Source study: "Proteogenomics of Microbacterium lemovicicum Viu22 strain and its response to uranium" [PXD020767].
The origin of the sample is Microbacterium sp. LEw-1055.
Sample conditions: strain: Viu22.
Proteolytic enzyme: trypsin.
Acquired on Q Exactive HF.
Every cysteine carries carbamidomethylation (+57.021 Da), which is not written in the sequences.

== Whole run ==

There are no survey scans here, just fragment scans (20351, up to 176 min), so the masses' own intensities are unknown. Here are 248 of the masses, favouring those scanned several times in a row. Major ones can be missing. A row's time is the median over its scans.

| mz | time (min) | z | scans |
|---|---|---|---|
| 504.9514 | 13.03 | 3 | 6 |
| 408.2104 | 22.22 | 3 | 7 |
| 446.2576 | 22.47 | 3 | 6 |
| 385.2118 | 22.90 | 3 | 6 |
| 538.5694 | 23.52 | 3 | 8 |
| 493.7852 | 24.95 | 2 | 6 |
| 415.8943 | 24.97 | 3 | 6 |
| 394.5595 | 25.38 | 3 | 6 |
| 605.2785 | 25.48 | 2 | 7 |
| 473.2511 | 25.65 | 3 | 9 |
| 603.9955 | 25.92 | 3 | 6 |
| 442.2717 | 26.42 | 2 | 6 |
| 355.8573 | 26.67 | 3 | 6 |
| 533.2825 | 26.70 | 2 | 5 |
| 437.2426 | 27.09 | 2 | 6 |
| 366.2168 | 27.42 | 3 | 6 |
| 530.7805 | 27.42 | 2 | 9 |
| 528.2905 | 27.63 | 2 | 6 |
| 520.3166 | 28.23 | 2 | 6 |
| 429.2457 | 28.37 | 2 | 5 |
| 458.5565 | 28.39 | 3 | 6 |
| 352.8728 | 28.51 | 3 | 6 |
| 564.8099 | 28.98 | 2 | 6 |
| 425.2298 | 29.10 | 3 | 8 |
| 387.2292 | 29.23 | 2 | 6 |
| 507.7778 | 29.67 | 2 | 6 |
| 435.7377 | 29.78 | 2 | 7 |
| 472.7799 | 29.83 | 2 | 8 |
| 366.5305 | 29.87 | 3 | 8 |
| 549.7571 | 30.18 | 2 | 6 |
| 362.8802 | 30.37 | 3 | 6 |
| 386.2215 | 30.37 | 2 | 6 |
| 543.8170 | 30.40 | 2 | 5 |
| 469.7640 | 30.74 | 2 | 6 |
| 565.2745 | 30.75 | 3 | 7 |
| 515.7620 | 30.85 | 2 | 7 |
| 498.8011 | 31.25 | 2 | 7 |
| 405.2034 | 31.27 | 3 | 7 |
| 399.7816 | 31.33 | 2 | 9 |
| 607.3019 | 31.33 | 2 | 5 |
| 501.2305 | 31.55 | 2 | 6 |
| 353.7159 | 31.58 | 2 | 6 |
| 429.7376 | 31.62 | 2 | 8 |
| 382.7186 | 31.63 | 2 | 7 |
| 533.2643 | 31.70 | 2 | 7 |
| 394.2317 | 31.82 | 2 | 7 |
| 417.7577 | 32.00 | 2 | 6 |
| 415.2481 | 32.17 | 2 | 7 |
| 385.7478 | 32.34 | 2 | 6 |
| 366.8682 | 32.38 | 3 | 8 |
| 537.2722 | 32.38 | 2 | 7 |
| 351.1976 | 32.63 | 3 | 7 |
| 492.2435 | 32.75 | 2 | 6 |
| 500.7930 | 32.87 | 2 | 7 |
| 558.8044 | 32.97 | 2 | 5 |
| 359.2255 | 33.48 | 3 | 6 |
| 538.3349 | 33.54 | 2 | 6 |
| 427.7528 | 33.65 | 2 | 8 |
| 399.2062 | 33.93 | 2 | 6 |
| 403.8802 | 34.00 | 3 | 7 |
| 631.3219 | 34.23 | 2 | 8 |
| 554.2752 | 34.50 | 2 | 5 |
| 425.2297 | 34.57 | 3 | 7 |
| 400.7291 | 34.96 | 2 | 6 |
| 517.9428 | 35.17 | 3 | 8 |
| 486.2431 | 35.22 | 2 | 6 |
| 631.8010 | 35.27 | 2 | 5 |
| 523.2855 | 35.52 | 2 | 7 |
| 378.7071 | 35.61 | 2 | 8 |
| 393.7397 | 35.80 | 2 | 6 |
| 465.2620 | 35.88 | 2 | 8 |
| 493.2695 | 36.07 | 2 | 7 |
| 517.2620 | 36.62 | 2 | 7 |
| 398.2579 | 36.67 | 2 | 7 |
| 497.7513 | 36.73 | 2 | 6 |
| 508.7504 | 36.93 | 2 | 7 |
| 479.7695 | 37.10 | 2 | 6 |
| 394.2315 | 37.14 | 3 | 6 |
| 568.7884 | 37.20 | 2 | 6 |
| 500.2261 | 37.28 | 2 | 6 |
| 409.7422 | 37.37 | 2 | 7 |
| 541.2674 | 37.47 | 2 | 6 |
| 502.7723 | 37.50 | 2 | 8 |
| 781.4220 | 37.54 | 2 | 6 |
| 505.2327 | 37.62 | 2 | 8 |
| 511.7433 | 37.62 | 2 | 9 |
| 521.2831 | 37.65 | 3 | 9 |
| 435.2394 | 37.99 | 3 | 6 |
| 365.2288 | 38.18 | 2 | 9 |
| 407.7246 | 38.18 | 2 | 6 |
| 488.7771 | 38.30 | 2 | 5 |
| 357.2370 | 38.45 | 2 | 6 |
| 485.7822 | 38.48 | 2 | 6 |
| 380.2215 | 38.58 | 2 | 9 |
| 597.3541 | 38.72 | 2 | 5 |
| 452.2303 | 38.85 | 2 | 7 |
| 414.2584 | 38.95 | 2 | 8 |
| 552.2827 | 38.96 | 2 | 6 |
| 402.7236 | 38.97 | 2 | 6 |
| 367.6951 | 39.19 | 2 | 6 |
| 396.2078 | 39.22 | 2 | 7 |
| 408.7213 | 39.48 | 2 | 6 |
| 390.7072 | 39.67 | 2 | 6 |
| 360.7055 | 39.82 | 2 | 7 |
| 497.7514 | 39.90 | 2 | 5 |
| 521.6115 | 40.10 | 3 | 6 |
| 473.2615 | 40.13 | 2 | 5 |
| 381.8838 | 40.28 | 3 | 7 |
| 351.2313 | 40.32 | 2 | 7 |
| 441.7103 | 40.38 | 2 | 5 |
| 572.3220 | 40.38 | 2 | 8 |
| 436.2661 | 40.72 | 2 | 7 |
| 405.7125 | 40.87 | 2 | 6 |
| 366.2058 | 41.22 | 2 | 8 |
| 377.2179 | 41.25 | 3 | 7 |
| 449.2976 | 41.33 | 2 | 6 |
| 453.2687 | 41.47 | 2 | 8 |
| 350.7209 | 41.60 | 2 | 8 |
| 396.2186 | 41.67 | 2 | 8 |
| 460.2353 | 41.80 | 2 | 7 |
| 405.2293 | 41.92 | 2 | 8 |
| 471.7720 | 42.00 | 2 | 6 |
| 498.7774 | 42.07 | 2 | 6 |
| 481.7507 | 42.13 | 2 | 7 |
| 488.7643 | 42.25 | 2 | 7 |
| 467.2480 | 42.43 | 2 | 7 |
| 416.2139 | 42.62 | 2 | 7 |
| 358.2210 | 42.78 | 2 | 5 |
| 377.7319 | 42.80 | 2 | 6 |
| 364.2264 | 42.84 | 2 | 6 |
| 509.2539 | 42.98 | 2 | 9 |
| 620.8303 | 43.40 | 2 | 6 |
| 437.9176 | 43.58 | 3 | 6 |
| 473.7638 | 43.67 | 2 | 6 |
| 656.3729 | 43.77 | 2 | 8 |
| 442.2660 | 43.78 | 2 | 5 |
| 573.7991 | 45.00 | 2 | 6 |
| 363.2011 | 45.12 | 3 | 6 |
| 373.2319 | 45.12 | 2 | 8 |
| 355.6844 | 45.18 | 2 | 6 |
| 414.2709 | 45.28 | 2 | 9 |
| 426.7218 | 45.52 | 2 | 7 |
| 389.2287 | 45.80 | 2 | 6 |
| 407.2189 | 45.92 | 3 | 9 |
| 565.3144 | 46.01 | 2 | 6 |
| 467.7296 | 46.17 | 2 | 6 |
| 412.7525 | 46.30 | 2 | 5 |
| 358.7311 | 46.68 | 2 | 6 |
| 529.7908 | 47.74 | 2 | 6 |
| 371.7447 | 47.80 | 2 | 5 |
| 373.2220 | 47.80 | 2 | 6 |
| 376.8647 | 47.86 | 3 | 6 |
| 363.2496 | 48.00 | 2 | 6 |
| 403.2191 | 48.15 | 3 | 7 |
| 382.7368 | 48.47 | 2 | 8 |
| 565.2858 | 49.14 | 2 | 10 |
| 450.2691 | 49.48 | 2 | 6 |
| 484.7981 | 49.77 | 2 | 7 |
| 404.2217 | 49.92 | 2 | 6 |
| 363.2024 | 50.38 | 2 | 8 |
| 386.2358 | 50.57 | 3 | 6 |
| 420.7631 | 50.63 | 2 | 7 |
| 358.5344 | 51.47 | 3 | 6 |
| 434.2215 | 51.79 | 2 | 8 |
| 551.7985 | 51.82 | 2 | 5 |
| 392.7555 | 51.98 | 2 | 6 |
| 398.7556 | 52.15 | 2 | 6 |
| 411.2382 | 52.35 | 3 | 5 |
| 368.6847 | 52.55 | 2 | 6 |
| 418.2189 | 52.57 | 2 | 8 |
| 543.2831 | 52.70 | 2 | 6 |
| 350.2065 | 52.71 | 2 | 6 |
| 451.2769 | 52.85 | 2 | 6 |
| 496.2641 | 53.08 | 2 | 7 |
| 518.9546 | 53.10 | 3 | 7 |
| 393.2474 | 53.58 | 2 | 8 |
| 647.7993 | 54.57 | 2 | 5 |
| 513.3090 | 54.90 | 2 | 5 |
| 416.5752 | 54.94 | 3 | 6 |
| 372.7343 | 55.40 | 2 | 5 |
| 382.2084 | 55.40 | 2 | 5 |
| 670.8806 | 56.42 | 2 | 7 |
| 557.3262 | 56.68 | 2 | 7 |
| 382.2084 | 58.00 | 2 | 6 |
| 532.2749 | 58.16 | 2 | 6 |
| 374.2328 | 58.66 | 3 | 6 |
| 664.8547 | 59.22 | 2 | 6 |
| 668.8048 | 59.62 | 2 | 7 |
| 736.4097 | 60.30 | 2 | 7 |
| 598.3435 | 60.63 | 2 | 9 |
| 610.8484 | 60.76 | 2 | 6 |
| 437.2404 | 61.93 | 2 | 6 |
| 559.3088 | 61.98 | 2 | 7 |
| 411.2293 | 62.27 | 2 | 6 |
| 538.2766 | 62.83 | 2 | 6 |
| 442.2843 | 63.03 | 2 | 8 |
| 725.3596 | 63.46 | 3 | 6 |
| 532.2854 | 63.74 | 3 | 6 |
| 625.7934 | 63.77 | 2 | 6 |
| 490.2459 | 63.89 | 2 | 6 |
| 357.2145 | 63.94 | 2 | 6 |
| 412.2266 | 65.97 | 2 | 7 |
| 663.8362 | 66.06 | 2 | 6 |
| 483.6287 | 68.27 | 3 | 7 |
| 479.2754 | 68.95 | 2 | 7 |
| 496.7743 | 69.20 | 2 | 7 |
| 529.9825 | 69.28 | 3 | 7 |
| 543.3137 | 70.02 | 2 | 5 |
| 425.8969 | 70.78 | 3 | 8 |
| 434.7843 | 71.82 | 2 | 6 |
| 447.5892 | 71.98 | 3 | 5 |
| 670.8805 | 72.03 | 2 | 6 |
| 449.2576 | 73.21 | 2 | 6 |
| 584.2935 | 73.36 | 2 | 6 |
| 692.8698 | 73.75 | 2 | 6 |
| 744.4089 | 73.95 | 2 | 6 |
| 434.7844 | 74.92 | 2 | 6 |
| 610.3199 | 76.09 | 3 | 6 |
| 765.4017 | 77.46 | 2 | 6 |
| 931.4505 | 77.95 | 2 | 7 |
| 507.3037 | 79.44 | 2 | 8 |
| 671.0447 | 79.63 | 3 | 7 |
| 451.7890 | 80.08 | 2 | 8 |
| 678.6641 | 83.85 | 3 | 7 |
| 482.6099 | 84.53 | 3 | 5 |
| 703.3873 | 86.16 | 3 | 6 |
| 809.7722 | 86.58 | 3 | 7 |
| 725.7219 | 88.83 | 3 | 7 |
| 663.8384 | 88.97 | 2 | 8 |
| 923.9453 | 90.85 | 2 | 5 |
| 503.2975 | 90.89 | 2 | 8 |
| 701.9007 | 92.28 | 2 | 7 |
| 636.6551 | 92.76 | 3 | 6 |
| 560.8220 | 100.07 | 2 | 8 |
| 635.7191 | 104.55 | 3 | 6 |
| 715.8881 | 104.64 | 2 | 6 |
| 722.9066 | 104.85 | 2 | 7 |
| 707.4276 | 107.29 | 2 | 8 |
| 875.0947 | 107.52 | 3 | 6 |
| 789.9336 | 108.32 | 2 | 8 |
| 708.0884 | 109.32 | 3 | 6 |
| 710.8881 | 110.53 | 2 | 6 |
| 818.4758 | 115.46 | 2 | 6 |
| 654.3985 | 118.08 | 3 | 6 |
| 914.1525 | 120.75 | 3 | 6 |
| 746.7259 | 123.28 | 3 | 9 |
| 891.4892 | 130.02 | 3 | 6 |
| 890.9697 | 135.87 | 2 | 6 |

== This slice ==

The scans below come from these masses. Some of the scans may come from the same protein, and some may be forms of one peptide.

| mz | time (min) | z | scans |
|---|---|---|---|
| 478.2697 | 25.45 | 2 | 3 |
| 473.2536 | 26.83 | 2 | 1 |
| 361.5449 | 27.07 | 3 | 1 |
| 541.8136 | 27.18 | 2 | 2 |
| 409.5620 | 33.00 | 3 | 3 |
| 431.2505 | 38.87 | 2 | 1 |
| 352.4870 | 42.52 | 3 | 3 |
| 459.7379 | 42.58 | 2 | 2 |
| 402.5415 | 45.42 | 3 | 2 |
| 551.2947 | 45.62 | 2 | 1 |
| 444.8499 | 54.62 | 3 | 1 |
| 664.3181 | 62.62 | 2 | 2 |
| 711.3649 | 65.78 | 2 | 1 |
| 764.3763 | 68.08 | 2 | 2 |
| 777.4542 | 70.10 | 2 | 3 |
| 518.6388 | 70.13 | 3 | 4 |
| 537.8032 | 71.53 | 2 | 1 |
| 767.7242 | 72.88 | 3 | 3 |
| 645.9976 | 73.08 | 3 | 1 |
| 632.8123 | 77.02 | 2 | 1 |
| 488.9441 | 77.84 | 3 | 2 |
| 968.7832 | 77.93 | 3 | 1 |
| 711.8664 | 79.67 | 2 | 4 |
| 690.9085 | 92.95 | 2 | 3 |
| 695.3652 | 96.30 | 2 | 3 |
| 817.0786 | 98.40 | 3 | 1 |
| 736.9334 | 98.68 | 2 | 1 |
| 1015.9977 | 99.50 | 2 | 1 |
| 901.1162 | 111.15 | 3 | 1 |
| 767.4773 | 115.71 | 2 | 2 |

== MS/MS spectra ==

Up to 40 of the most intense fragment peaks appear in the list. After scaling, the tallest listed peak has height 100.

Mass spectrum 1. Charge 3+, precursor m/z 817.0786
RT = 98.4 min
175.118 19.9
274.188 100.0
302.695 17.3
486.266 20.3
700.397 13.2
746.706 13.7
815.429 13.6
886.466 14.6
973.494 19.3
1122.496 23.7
Candidate: GIELHEADDAALAGISADLTPDVR
Match confidence: strong
Peak labels: 175.118: y1; 274.188: y2; 486.266: y4; 700.397: y6; 815.429: y7; 886.466: y8; 973.494: y9; 1122.496: b11

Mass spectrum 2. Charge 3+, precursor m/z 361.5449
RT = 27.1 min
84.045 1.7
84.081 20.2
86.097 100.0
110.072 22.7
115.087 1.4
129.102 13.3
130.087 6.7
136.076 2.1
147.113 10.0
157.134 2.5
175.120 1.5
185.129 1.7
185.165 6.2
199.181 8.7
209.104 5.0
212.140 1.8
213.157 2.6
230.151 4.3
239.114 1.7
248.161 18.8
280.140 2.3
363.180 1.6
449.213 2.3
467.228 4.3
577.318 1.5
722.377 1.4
Candidate: IIAAHTIDTK
Match confidence: strong
Protein: Helicase (RSA3_08570, A0A147F7Y0, Microbacterium testaceum)
Peak labels: 84.081: imm K-17; 86.097: imm L/I; 110.072: imm H; 129.102: y1-18; 130.087: y1-17; 147.113: y1; 157.134: internal IA-28; 185.129: internal IA; 199.181: a2; 209.104: internal AH; 230.151: y2-18; 239.114: internal HT; 248.161: y2; 280.140: internal AAH; 467.228: internal HTID; 577.318: y5

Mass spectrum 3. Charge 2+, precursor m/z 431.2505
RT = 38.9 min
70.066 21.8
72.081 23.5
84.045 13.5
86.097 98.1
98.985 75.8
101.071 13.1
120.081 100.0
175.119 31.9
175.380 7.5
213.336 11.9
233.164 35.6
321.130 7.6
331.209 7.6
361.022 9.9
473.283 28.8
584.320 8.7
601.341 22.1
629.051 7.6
Candidate: IFQAAGVR
Match confidence: very strong
Peak labels: 72.081: imm V; 84.045: imm Q-17; 86.097: imm L/I; 101.071: imm Q; 120.081: imm F; 175.119: y1; 233.164: a2; 331.209: y3; 473.283: y5; 584.320: y6-17; 601.341: y6

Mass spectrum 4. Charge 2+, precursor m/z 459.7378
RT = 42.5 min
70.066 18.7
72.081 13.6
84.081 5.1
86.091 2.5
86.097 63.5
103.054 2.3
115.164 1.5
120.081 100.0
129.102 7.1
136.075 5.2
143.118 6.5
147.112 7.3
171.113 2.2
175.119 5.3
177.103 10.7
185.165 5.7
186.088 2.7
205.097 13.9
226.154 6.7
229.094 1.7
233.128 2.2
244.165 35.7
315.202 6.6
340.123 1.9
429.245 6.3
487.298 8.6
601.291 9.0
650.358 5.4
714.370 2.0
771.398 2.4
Candidate: FGLGDGQPK
Match confidence: very strong
Protein: RNA polymerase sigma factor SigA (sigA, A0A2T7W450, Microbacterium testaceum)
Peak labels: 70.066: imm P; 84.081: imm K-17; 86.097: imm L/I; 120.081: imm F; 129.102: y1-18; 143.118: internal GL-28; 147.112: y1; 171.113: internal GL; 177.103: a2; 186.088: internal GQ; 205.097: b2; 226.154: y2-18; 244.165: y2; 429.245: y4; 601.291: y6; 714.370: y7; 771.398: y8

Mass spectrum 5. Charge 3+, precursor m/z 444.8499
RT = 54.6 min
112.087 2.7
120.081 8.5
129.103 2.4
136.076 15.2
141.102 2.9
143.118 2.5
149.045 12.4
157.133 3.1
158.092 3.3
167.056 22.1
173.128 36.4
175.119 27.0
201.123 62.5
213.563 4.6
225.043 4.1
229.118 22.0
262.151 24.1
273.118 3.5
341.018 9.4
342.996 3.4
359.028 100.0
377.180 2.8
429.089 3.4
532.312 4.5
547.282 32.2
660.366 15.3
Candidate: none found

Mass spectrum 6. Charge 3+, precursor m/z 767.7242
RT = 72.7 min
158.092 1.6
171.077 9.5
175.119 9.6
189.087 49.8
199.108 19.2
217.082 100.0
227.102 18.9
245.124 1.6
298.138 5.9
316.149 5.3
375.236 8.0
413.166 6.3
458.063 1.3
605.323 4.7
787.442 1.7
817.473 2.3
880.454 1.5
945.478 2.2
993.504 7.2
Candidate: SEVPEADVDKEREIVTEISR
Match confidence: strong
Peak labels: 158.092: y1-17; 175.119: y1; 189.087: a2; 199.108: internal PE-28; 217.082: b2; 227.102: internal PE; 245.124: y2-17; 298.138: b3-18; 316.149: b3; 375.236: y3; 413.166: internal PEAD; 605.323: y5; 787.442: y13^2; 817.473: y7; 880.454: y15^2; 993.504: y17^2

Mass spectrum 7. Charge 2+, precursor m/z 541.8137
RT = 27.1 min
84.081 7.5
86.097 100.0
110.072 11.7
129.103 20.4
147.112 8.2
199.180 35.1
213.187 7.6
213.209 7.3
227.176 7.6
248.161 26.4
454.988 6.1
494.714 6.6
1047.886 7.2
Candidate: IIAAHTIDTK
Match confidence: strong
Protein: Helicase (RSA3_08570, A0A147F7Y0, Microbacterium testaceum)
Peak labels: 84.081: imm K-17; 86.097: imm L/I; 110.072: imm H; 129.103: y1-18; 147.112: y1; 199.180: a2; 227.176: b2; 248.161: y2

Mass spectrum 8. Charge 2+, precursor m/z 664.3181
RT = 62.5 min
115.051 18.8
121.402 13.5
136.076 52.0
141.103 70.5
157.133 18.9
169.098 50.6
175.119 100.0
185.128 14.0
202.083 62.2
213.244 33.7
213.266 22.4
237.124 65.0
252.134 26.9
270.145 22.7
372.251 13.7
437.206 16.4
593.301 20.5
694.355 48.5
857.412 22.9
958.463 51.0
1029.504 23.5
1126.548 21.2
Candidate: SNPATYTGVFDR
Match confidence: very strong
Protein: UvrABC system protein A (uvrA, A0A4Y3QQN8, Microbacterium testaceum)
Peak labels: 136.076: imm Y; 141.103: internal PA-28; 169.098: internal PA; 175.119: y1; 202.083: b2; 252.134: internal PAT-18; 270.145: internal PAT; 437.206: y3; 593.301: y5; 694.355: y6; 857.412: y7; 958.463: y8; 1029.504: y9; 1126.548: y10

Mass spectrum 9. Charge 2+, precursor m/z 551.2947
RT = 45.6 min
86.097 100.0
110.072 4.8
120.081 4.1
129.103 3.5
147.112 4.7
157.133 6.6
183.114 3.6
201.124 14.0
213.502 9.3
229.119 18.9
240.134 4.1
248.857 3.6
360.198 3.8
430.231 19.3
Candidate: LDATGLTPADK
Match confidence: strong
Protein: Helicase (RSA3_08570, A0A147F7Y0, Microbacterium testaceum)
Peak labels: 86.097: imm L/I; 129.103: y1-18; 147.112: y1; 201.124: a2; 229.119: b2; 430.231: y4

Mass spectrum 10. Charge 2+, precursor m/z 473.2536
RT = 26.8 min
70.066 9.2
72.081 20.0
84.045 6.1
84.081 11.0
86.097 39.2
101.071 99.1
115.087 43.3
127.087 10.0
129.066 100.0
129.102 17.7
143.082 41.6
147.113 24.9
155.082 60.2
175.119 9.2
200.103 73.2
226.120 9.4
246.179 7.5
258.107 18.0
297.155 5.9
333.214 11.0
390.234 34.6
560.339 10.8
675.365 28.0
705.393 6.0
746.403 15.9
Candidate: GAAADAVGSVK
Match confidence: very strong
Peak labels: 72.081: imm V; 84.081: imm K-17; 101.071: a2; 115.087: internal AA-28; 129.066: b2; 129.102: y1-18; 143.082: internal AA; 147.113: y1; 200.103: b3; 246.179: y2; 258.107: internal AAD; 333.214: y3; 390.234: y4; 560.339: y6; 675.365: y7; 746.403: y8

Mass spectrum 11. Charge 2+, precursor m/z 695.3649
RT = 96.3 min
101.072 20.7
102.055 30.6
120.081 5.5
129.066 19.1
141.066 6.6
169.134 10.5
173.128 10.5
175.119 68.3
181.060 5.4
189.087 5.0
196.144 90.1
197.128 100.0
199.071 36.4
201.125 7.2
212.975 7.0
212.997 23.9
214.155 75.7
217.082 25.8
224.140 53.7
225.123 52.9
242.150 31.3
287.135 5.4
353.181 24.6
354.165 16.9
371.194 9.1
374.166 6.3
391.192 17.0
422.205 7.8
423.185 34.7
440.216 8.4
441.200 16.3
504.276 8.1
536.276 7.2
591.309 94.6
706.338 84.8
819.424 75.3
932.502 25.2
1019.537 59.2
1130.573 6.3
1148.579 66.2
Candidate: QLESLLDSLSER
Match confidence: very strong
Protein: RNA polymerase sigma factor SigA (sigA, A0A2T7W450, Microbacterium testaceum)
Peak labels: 101.072: a1; 102.055: imm E; 173.128: internal SL-28; 175.119: y1; 189.087: internal ES-28; 199.071: internal ES-18; 201.125: internal SL; 214.155: a2; 217.082: internal ES; 224.140: b2-18; 225.123: b2-17; 242.150: b2; 287.135: y2-17; 353.181: b3-18; 354.165: b3-17; 371.194: b3; 374.166: y3-17; 391.192: y3; 440.216: b4-18; 441.200: b4-17; 504.276: y4; 591.309: y5; 706.338: y6; 819.424: y7; 932.502: y8; 1019.537: y9; 1130.573: y10-18; 1148.579: y10

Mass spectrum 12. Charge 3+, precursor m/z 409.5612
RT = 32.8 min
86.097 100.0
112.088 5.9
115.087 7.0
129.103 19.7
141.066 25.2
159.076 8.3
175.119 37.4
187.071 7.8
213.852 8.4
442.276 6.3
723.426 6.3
Candidate: ADDAIAARPGIR selected as M+1
Match confidence: strong
Peak labels: 86.097: imm L/I; 112.088: imm R-17; 159.076: a2; 175.119: y1; 187.071: b2; 442.276: y4; 723.426: y7-17

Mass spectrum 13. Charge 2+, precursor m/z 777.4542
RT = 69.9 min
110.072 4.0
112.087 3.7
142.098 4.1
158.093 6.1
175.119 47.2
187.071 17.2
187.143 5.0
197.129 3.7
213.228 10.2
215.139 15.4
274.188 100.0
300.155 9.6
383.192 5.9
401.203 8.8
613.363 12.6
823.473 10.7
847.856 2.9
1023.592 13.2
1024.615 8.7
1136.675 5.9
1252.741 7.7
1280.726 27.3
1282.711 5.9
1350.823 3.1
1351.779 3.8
Candidate: GELTLTVARPIEVR
Match confidence: strong
Peak labels: 112.087: imm R-17; 158.093: y1-17; 175.119: y1; 187.071: b2; 187.143: internal LT-28; 197.129: internal LT-18; 215.139: internal LT; 274.188: y2; 300.155: b3; 383.192: b4-18; 401.203: b4; 613.363: y5; 823.473: y7-17; 1023.592: y9-17; 1136.675: y10-17; 1280.726: b12

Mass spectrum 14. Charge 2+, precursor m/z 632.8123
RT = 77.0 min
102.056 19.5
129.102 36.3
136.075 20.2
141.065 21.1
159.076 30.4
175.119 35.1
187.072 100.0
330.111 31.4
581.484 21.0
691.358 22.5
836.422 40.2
Candidate: GEELSIADFQR
Match confidence: strong
Peak labels: 102.056: imm E; 159.076: a2; 175.119: y1; 187.072: b2; 836.422: y7

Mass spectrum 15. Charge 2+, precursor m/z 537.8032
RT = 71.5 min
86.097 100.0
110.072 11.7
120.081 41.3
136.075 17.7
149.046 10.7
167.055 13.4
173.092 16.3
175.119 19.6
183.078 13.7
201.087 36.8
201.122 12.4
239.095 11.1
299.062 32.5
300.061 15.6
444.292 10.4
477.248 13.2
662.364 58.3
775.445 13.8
Candidate: EAVISMGIVR
Match confidence: very strong
Protein: Helicase (RSA3_08570, A0A147F7Y0, Microbacterium testaceum)
Peak labels: 86.097: imm L/I; 173.092: a2; 175.119: y1; 183.078: b2-18; 201.087: b2; 201.122: internal IS; 444.292: y4; 662.364: y6; 775.445: y7

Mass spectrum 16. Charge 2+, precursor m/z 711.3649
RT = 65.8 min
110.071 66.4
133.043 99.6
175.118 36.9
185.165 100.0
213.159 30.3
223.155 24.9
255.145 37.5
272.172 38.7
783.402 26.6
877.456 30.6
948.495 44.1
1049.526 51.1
Candidate: VLCTASFTNGVPR
Match confidence: very strong
Protein: Ribonuclease PH (rph, A0A2T7WT66, Microbacterium testaceum)
Peak labels: 133.043: imm C(cam); 175.118: y1; 185.165: a2; 213.159: b2; 255.145: y2-17; 272.172: y2; 877.456: y8; 948.495: y9; 1049.526: y10

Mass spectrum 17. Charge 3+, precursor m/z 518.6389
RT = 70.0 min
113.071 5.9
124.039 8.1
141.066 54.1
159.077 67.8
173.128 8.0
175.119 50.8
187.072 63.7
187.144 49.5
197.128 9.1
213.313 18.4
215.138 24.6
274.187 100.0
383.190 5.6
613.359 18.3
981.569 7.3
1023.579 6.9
The same neutral mass as scan 13, at another charge and at about the same time. Recurring here: that scan's b2, y1, y2 and y5.
Candidate: GELTLTVARPIEVR
Match confidence: strong
Peak labels: 159.077: a2; 175.119: y1; 187.072: b2; 187.144: internal LT-28; 197.128: internal LT-18; 215.138: internal LT; 274.187: y2; 383.190: b4-18; 613.359: y5; 1023.579: y9-17

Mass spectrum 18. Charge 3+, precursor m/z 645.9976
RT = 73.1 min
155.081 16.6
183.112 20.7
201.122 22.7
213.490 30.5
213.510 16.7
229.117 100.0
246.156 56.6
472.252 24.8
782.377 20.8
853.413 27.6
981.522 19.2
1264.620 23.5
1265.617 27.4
Compared with scan 9, this peptide measures about 834.40 Da heavier. Shared peaks include that scan's b2. Shifted by that mass: scan 9's y1 to 981.522 (y8 here), y4 to 1264.620 (y11 here).
Candidate: LDATGLTPADKAFYPEAR
Match confidence: strong
Protein: Helicase (RSA3_08570, A0A147F7Y0, Microbacterium testaceum)
Peak labels: 201.122: a2; 229.117: b2; 246.156: y2; 472.252: y4; 782.377: y6; 853.413: y7; 981.522: y8; 1264.620: y11; 1265.617: y11+i

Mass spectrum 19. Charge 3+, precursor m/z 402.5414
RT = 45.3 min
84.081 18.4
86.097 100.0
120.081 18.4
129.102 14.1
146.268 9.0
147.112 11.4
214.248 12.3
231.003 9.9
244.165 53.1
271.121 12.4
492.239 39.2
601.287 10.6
Against scan 4, the neutral mass is about 287.14 Da heavier. Recurring here: that scan's y1, y2 and y6. Moved by the same mass: scan 4's b2 to 492.239 (b4 here).
Candidate: MRFGLGDGQPK
Match confidence: strong
Protein: RNA polymerase sigma factor SigA (sigA, A0A2T7W450, Microbacterium testaceum)
Peak labels: 84.081: imm K-17; 86.097: imm L/I; 120.081: imm F; 129.102: y1-18; 147.112: y1; 244.165: y2; 271.121: b2-17; 492.239: b4; 601.287: y6

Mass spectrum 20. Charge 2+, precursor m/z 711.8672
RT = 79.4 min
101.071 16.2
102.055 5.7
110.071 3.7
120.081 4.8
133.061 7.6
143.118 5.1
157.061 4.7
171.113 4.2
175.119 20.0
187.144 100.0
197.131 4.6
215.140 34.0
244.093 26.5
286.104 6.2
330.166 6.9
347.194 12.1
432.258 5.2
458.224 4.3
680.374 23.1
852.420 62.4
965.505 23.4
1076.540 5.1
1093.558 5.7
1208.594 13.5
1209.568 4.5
Candidate: TLDQIGDTFGVTR
Match confidence: very strong
Protein: RNA polymerase sigma factor SigA (sigA, A0A2T7W450, Microbacterium testaceum)
Peak labels: 101.071: imm Q; 120.081: imm F; 143.118: internal IG-28; 171.113: internal IG; 175.119: y1; 187.144: a2; 197.131: b2-18; 215.140: b2; 244.093: internal DQ; 330.166: b3; 432.258: y4; 458.224: b4; 680.374: y6; 852.420: y8; 965.505: y9; 1076.540: y10-17; 1093.558: y10; 1208.594: y11

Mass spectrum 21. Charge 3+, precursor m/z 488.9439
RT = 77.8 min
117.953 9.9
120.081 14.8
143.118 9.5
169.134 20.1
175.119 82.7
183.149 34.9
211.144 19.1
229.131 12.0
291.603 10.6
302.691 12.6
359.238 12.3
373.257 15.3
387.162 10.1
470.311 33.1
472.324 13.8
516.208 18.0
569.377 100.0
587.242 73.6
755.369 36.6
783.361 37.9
Candidate: RDDEAPVIPILAR
Match confidence: very strong
Protein: Helicase (RSA3_08570, A0A147F7Y0, Microbacterium testaceum)
Peak labels: 175.119: y1; 183.149: internal IP-28; 211.144: internal IP; 229.131: y2-17; 359.238: y3; 387.162: b3; 472.324: y4; 516.208: b4; 569.377: y5; 587.242: b5; 755.369: a7; 783.361: b7

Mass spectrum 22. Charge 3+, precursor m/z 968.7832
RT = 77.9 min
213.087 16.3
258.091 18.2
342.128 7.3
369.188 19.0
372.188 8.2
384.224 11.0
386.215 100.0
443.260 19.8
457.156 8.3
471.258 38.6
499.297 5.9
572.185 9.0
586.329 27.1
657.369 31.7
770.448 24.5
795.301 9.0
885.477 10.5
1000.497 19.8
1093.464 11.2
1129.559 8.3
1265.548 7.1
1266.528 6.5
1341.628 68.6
Candidate: DKGAVPCTYTGDLGQPDEDDIASIPNR
Match confidence: strong
Peak labels: 213.087: internal PD; 258.091: internal PC; 342.128: internal PDE; 369.188: y3-17; 372.188: b4; 386.215: y3; 443.260: a5; 457.156: internal PDED; 471.258: b5; 499.297: y4; 572.185: internal PDEDD; 586.329: y5; 657.369: y6; 770.448: y7; 885.477: y8; 1000.497: y9; 1129.559: y10; 1265.548: b12; 1341.628: y12

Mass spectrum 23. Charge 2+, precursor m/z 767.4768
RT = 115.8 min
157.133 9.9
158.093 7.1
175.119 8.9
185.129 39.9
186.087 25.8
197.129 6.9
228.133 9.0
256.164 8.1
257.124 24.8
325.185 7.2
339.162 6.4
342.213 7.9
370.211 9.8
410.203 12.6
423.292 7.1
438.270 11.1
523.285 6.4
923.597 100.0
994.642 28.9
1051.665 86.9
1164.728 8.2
Candidate: IAANLGAPVLLVLGGR
Match confidence: strong
Protein: Phosphate acetyltransferase (NS220_14665, A0A147EUD9, Microbacterium testaceum)
Peak labels: 157.133: a2; 158.093: y1-17; 175.119: y1; 185.129: b2; 186.087: internal AN; 197.129: internal PV; 228.133: internal NL; 256.164: b3; 257.124: internal AAN; 325.185: internal GAPV; 342.213: a4; 370.211: b4; 523.285: b6-17; 923.597: y9; 994.642: y10; 1051.665: y11; 1164.728: y12

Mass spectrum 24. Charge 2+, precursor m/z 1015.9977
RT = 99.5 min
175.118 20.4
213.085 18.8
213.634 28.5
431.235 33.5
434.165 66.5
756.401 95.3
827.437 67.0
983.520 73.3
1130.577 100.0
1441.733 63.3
Candidate: GVFGNDPDVFGVAPVEAANR
Match confidence: strong
Peak labels: 175.118: y1; 213.085: internal DP; 431.235: y4; 434.165: internal FGND; 756.401: y7; 827.437: y8; 983.520: y10; 1130.577: y11; 1441.733: y14

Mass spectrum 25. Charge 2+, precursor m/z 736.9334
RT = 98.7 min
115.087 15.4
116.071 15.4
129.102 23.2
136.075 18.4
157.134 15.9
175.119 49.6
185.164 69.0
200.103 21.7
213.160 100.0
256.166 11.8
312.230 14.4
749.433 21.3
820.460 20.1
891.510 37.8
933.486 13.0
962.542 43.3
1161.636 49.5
Candidate: VLVAQAAAGLAAYVR
Match confidence: very strong
Peak labels: 136.075: imm Y; 175.119: y1; 185.164: a2; 200.103: internal AQ; 213.160: b2; 256.166: internal LAA; 312.230: b3; 749.433: y7; 820.460: y8; 891.510: y9; 962.542: y10; 1161.636: y12

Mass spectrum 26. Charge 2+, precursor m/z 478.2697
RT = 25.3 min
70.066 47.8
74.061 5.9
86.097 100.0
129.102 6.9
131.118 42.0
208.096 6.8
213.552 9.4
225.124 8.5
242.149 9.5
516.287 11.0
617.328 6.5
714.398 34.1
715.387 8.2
Candidate: LQPTGAGVGR
Match confidence: strong
Protein: Phosphoglucosamine mutase (glmM, A0A147EV38, Microbacterium testaceum)
Peak labels: 70.066: imm P; 74.061: imm T; 86.097: imm L/I; 225.124: b2-17; 242.149: b2; 516.287: y6; 617.328: y7; 714.398: y8

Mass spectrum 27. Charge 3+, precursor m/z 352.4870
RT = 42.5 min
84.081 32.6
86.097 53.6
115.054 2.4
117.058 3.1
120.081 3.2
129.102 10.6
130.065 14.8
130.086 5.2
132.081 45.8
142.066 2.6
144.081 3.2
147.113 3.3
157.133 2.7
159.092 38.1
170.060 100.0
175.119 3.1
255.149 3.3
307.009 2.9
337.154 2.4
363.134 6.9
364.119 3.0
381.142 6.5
Candidate: not identified

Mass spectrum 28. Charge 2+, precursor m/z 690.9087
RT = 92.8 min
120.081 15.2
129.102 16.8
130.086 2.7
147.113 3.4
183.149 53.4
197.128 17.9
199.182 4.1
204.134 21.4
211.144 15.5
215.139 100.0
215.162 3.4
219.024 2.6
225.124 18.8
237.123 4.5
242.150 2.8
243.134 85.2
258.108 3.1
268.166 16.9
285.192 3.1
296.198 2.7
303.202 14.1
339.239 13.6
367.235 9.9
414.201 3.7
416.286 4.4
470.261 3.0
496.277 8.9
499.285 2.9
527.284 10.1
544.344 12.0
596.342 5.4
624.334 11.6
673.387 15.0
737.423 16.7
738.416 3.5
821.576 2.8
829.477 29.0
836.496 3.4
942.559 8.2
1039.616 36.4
Candidate: ELVPLGVEGAIVGK
Match confidence: very strong
Protein: 1-(5-phosphoribosyl)-5-[(5-phosphoribosylamino)methylideneamino] imidazole-4-carboxamide isomerase (hisA, A0A147F2I8, Microbacterium testaceum)
Peak labels: 129.102: y1-18; 130.086: y1-17; 147.113: y1; 183.149: internal PL-28; 197.128: internal VP; 204.134: y2; 211.144: internal PL; 215.139: a2; 225.124: b2-18; 242.150: internal GAI; 243.134: b2; 258.108: internal EGA; 268.166: internal PLG; 285.192: y3-18; 303.202: y3; 367.235: internal VPLG; 416.286: y4; 496.277: internal PLGVE; 544.344: y6; 673.387: y7; 829.477: y9; 942.559: y10; 1039.616: y11

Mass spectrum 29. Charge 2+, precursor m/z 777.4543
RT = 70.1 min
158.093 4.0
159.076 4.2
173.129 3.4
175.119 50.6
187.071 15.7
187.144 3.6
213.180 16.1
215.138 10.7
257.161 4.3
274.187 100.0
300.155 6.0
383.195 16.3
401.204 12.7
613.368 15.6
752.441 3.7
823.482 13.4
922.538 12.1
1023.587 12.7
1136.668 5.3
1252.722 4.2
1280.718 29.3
The same precursor as scan 13 and at about the same time. Recurring here: scan 13's b2, b3, b4, b12, y1, y2 and y5.
Candidate: GELTLTVARPIEVR
Match confidence: strong
Peak labels: 158.093: y1-17; 159.076: a2; 175.119: y1; 187.071: b2; 187.144: internal LT-28; 215.138: internal LT; 257.161: y2-17; 274.187: y2; 300.155: b3; 383.195: b4-18; 401.204: b4; 613.368: y5; 752.441: y6-17; 823.482: y7-17; 922.538: y8-17; 1023.587: y9-17; 1252.722: a12; 1280.718: b12

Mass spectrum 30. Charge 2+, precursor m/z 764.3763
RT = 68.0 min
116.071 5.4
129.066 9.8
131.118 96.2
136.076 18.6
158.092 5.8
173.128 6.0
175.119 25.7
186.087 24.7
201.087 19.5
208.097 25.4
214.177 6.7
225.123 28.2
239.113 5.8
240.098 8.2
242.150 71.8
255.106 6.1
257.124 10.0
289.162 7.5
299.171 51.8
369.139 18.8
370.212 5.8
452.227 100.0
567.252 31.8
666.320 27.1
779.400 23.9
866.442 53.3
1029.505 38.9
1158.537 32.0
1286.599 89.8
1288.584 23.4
Candidate: IQGAEYSLVDYNR
Match confidence: very strong
Protein: Aspartyl/glutamyl-tRNA(Asn/Gln) amidotransferase subunit B (gatB, A0A2T7WN55, Microbacterium testaceum)
Peak labels: 129.066: internal GA; 136.076: imm Y; 158.092: y1-17; 175.119: y1; 186.087: internal QG; 201.087: internal AE; 225.123: b2-17; 242.150: b2; 257.124: internal QGA; 289.162: y2; 299.171: b3; 370.212: b4; 452.227: y3; 567.252: y4; 666.320: y5; 779.400: y6; 866.442: y7; 1029.505: y8; 1158.537: y9; 1286.599: y11

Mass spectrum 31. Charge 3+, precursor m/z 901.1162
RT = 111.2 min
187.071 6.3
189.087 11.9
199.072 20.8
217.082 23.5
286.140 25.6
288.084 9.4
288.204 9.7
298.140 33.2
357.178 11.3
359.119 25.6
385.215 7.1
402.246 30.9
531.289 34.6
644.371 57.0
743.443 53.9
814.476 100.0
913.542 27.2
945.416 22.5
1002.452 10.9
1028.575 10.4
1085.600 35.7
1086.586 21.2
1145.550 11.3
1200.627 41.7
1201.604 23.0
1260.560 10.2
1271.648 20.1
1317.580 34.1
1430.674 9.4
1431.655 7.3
Candidate: DTVGESARETVDGLADGDVAVLENLR
Match confidence: very strong
Peak labels: 187.071: internal GE; 189.087: a2; 199.072: b2-18; 217.082: b2; 286.140: internal VGE; 288.084: internal DGD; 288.204: y2; 298.140: b3-18; 357.178: internal LEN; 359.119: internal ADGD; 385.215: y3-17; 402.246: y3; 531.289: y4; 644.371: y5; 743.443: y6; 814.476: y7; 913.542: y8; 945.416: b9; 1028.575: y9; 1085.600: y10; 1145.550: b11; 1200.627: y11; 1260.560: b12; 1271.648: y12; 1317.580: b13; 1430.674: b14

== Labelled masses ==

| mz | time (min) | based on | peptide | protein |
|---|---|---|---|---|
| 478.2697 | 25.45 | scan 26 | LQPTGAGVGR | glmM |
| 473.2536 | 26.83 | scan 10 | GAAADAVGSVK | - |
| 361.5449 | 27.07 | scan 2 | IIAAHTIDTK | Helicase (A0A147F7Y0) |
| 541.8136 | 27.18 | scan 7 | IIAAHTIDTK | Helicase (A0A147F7Y0) |
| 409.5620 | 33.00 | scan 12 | ADDAIAARPGIR selected as M+1 | - |
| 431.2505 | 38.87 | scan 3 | IFQAAGVR | - |
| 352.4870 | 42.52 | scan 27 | unknown | - |
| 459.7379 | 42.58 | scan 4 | FGLGDGQPK | sigA |
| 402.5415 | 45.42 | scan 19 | MRFGLGDGQPK | sigA |
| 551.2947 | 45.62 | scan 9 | LDATGLTPADK | Helicase (A0A147F7Y0) |
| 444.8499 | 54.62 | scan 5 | unknown | - |
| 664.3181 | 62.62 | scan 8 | SNPATYTGVFDR | uvrA |
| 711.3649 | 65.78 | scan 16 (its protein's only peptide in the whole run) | VLCTASFTNGVPR | rph (rests on one peptide) |
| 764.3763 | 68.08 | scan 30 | IQGAEYSLVDYNR | gatB |
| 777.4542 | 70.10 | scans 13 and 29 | GELTLTVARPIEVR | - |
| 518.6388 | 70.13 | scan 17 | GELTLTVARPIEVR | - |
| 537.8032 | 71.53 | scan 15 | EAVISMGIVR | Helicase (A0A147F7Y0) |
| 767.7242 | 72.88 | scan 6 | SEVPEADVDKEREIVTEISR | - |
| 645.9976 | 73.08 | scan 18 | LDATGLTPADKAFYPEAR | Helicase (A0A147F7Y0) |
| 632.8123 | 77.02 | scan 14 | GEELSIADFQR | - |
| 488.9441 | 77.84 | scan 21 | RDDEAPVIPILAR | Helicase (A0A147F7Y0) |
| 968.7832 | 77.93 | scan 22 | DKGAVPCTYTGDLGQPDEDDIASIPNR | - |
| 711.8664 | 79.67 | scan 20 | TLDQIGDTFGVTR | sigA |
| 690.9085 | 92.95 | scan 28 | ELVPLGVEGAIVGK | hisA |
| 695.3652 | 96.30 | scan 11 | QLESLLDSLSER | sigA |
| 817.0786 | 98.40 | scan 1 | GIELHEADDAALAGISADLTPDVR | - |
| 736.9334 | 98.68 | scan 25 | VLVAQAAAGLAAYVR | - |
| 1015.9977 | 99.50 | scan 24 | GVFGNDPDVFGVAPVEAANR | - |
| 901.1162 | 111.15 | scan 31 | DTVGESARETVDGLADGDVAVLENLR | - |
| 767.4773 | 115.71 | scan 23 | IAANLGAPVLLVLGGR | Phosphate acetyltransferase (A0A147EUD9) |

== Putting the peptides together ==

- Scans 2, 7, 9, 15, 18 and 21: 5 peptides of Helicase (RSA3_08570, A0A147F7Y0, Microbacterium testaceum). These scans cover residues 23-35, 417-444 and 665-674 of its 719 residues.
- Scans 4, 11, 19 and 20: 4 peptides of RNA polymerase sigma factor SigA (sigA, A0A2T7W450, Microbacterium testaceum). These scans cover residues 373-384 and 391-414 of its 442 residues.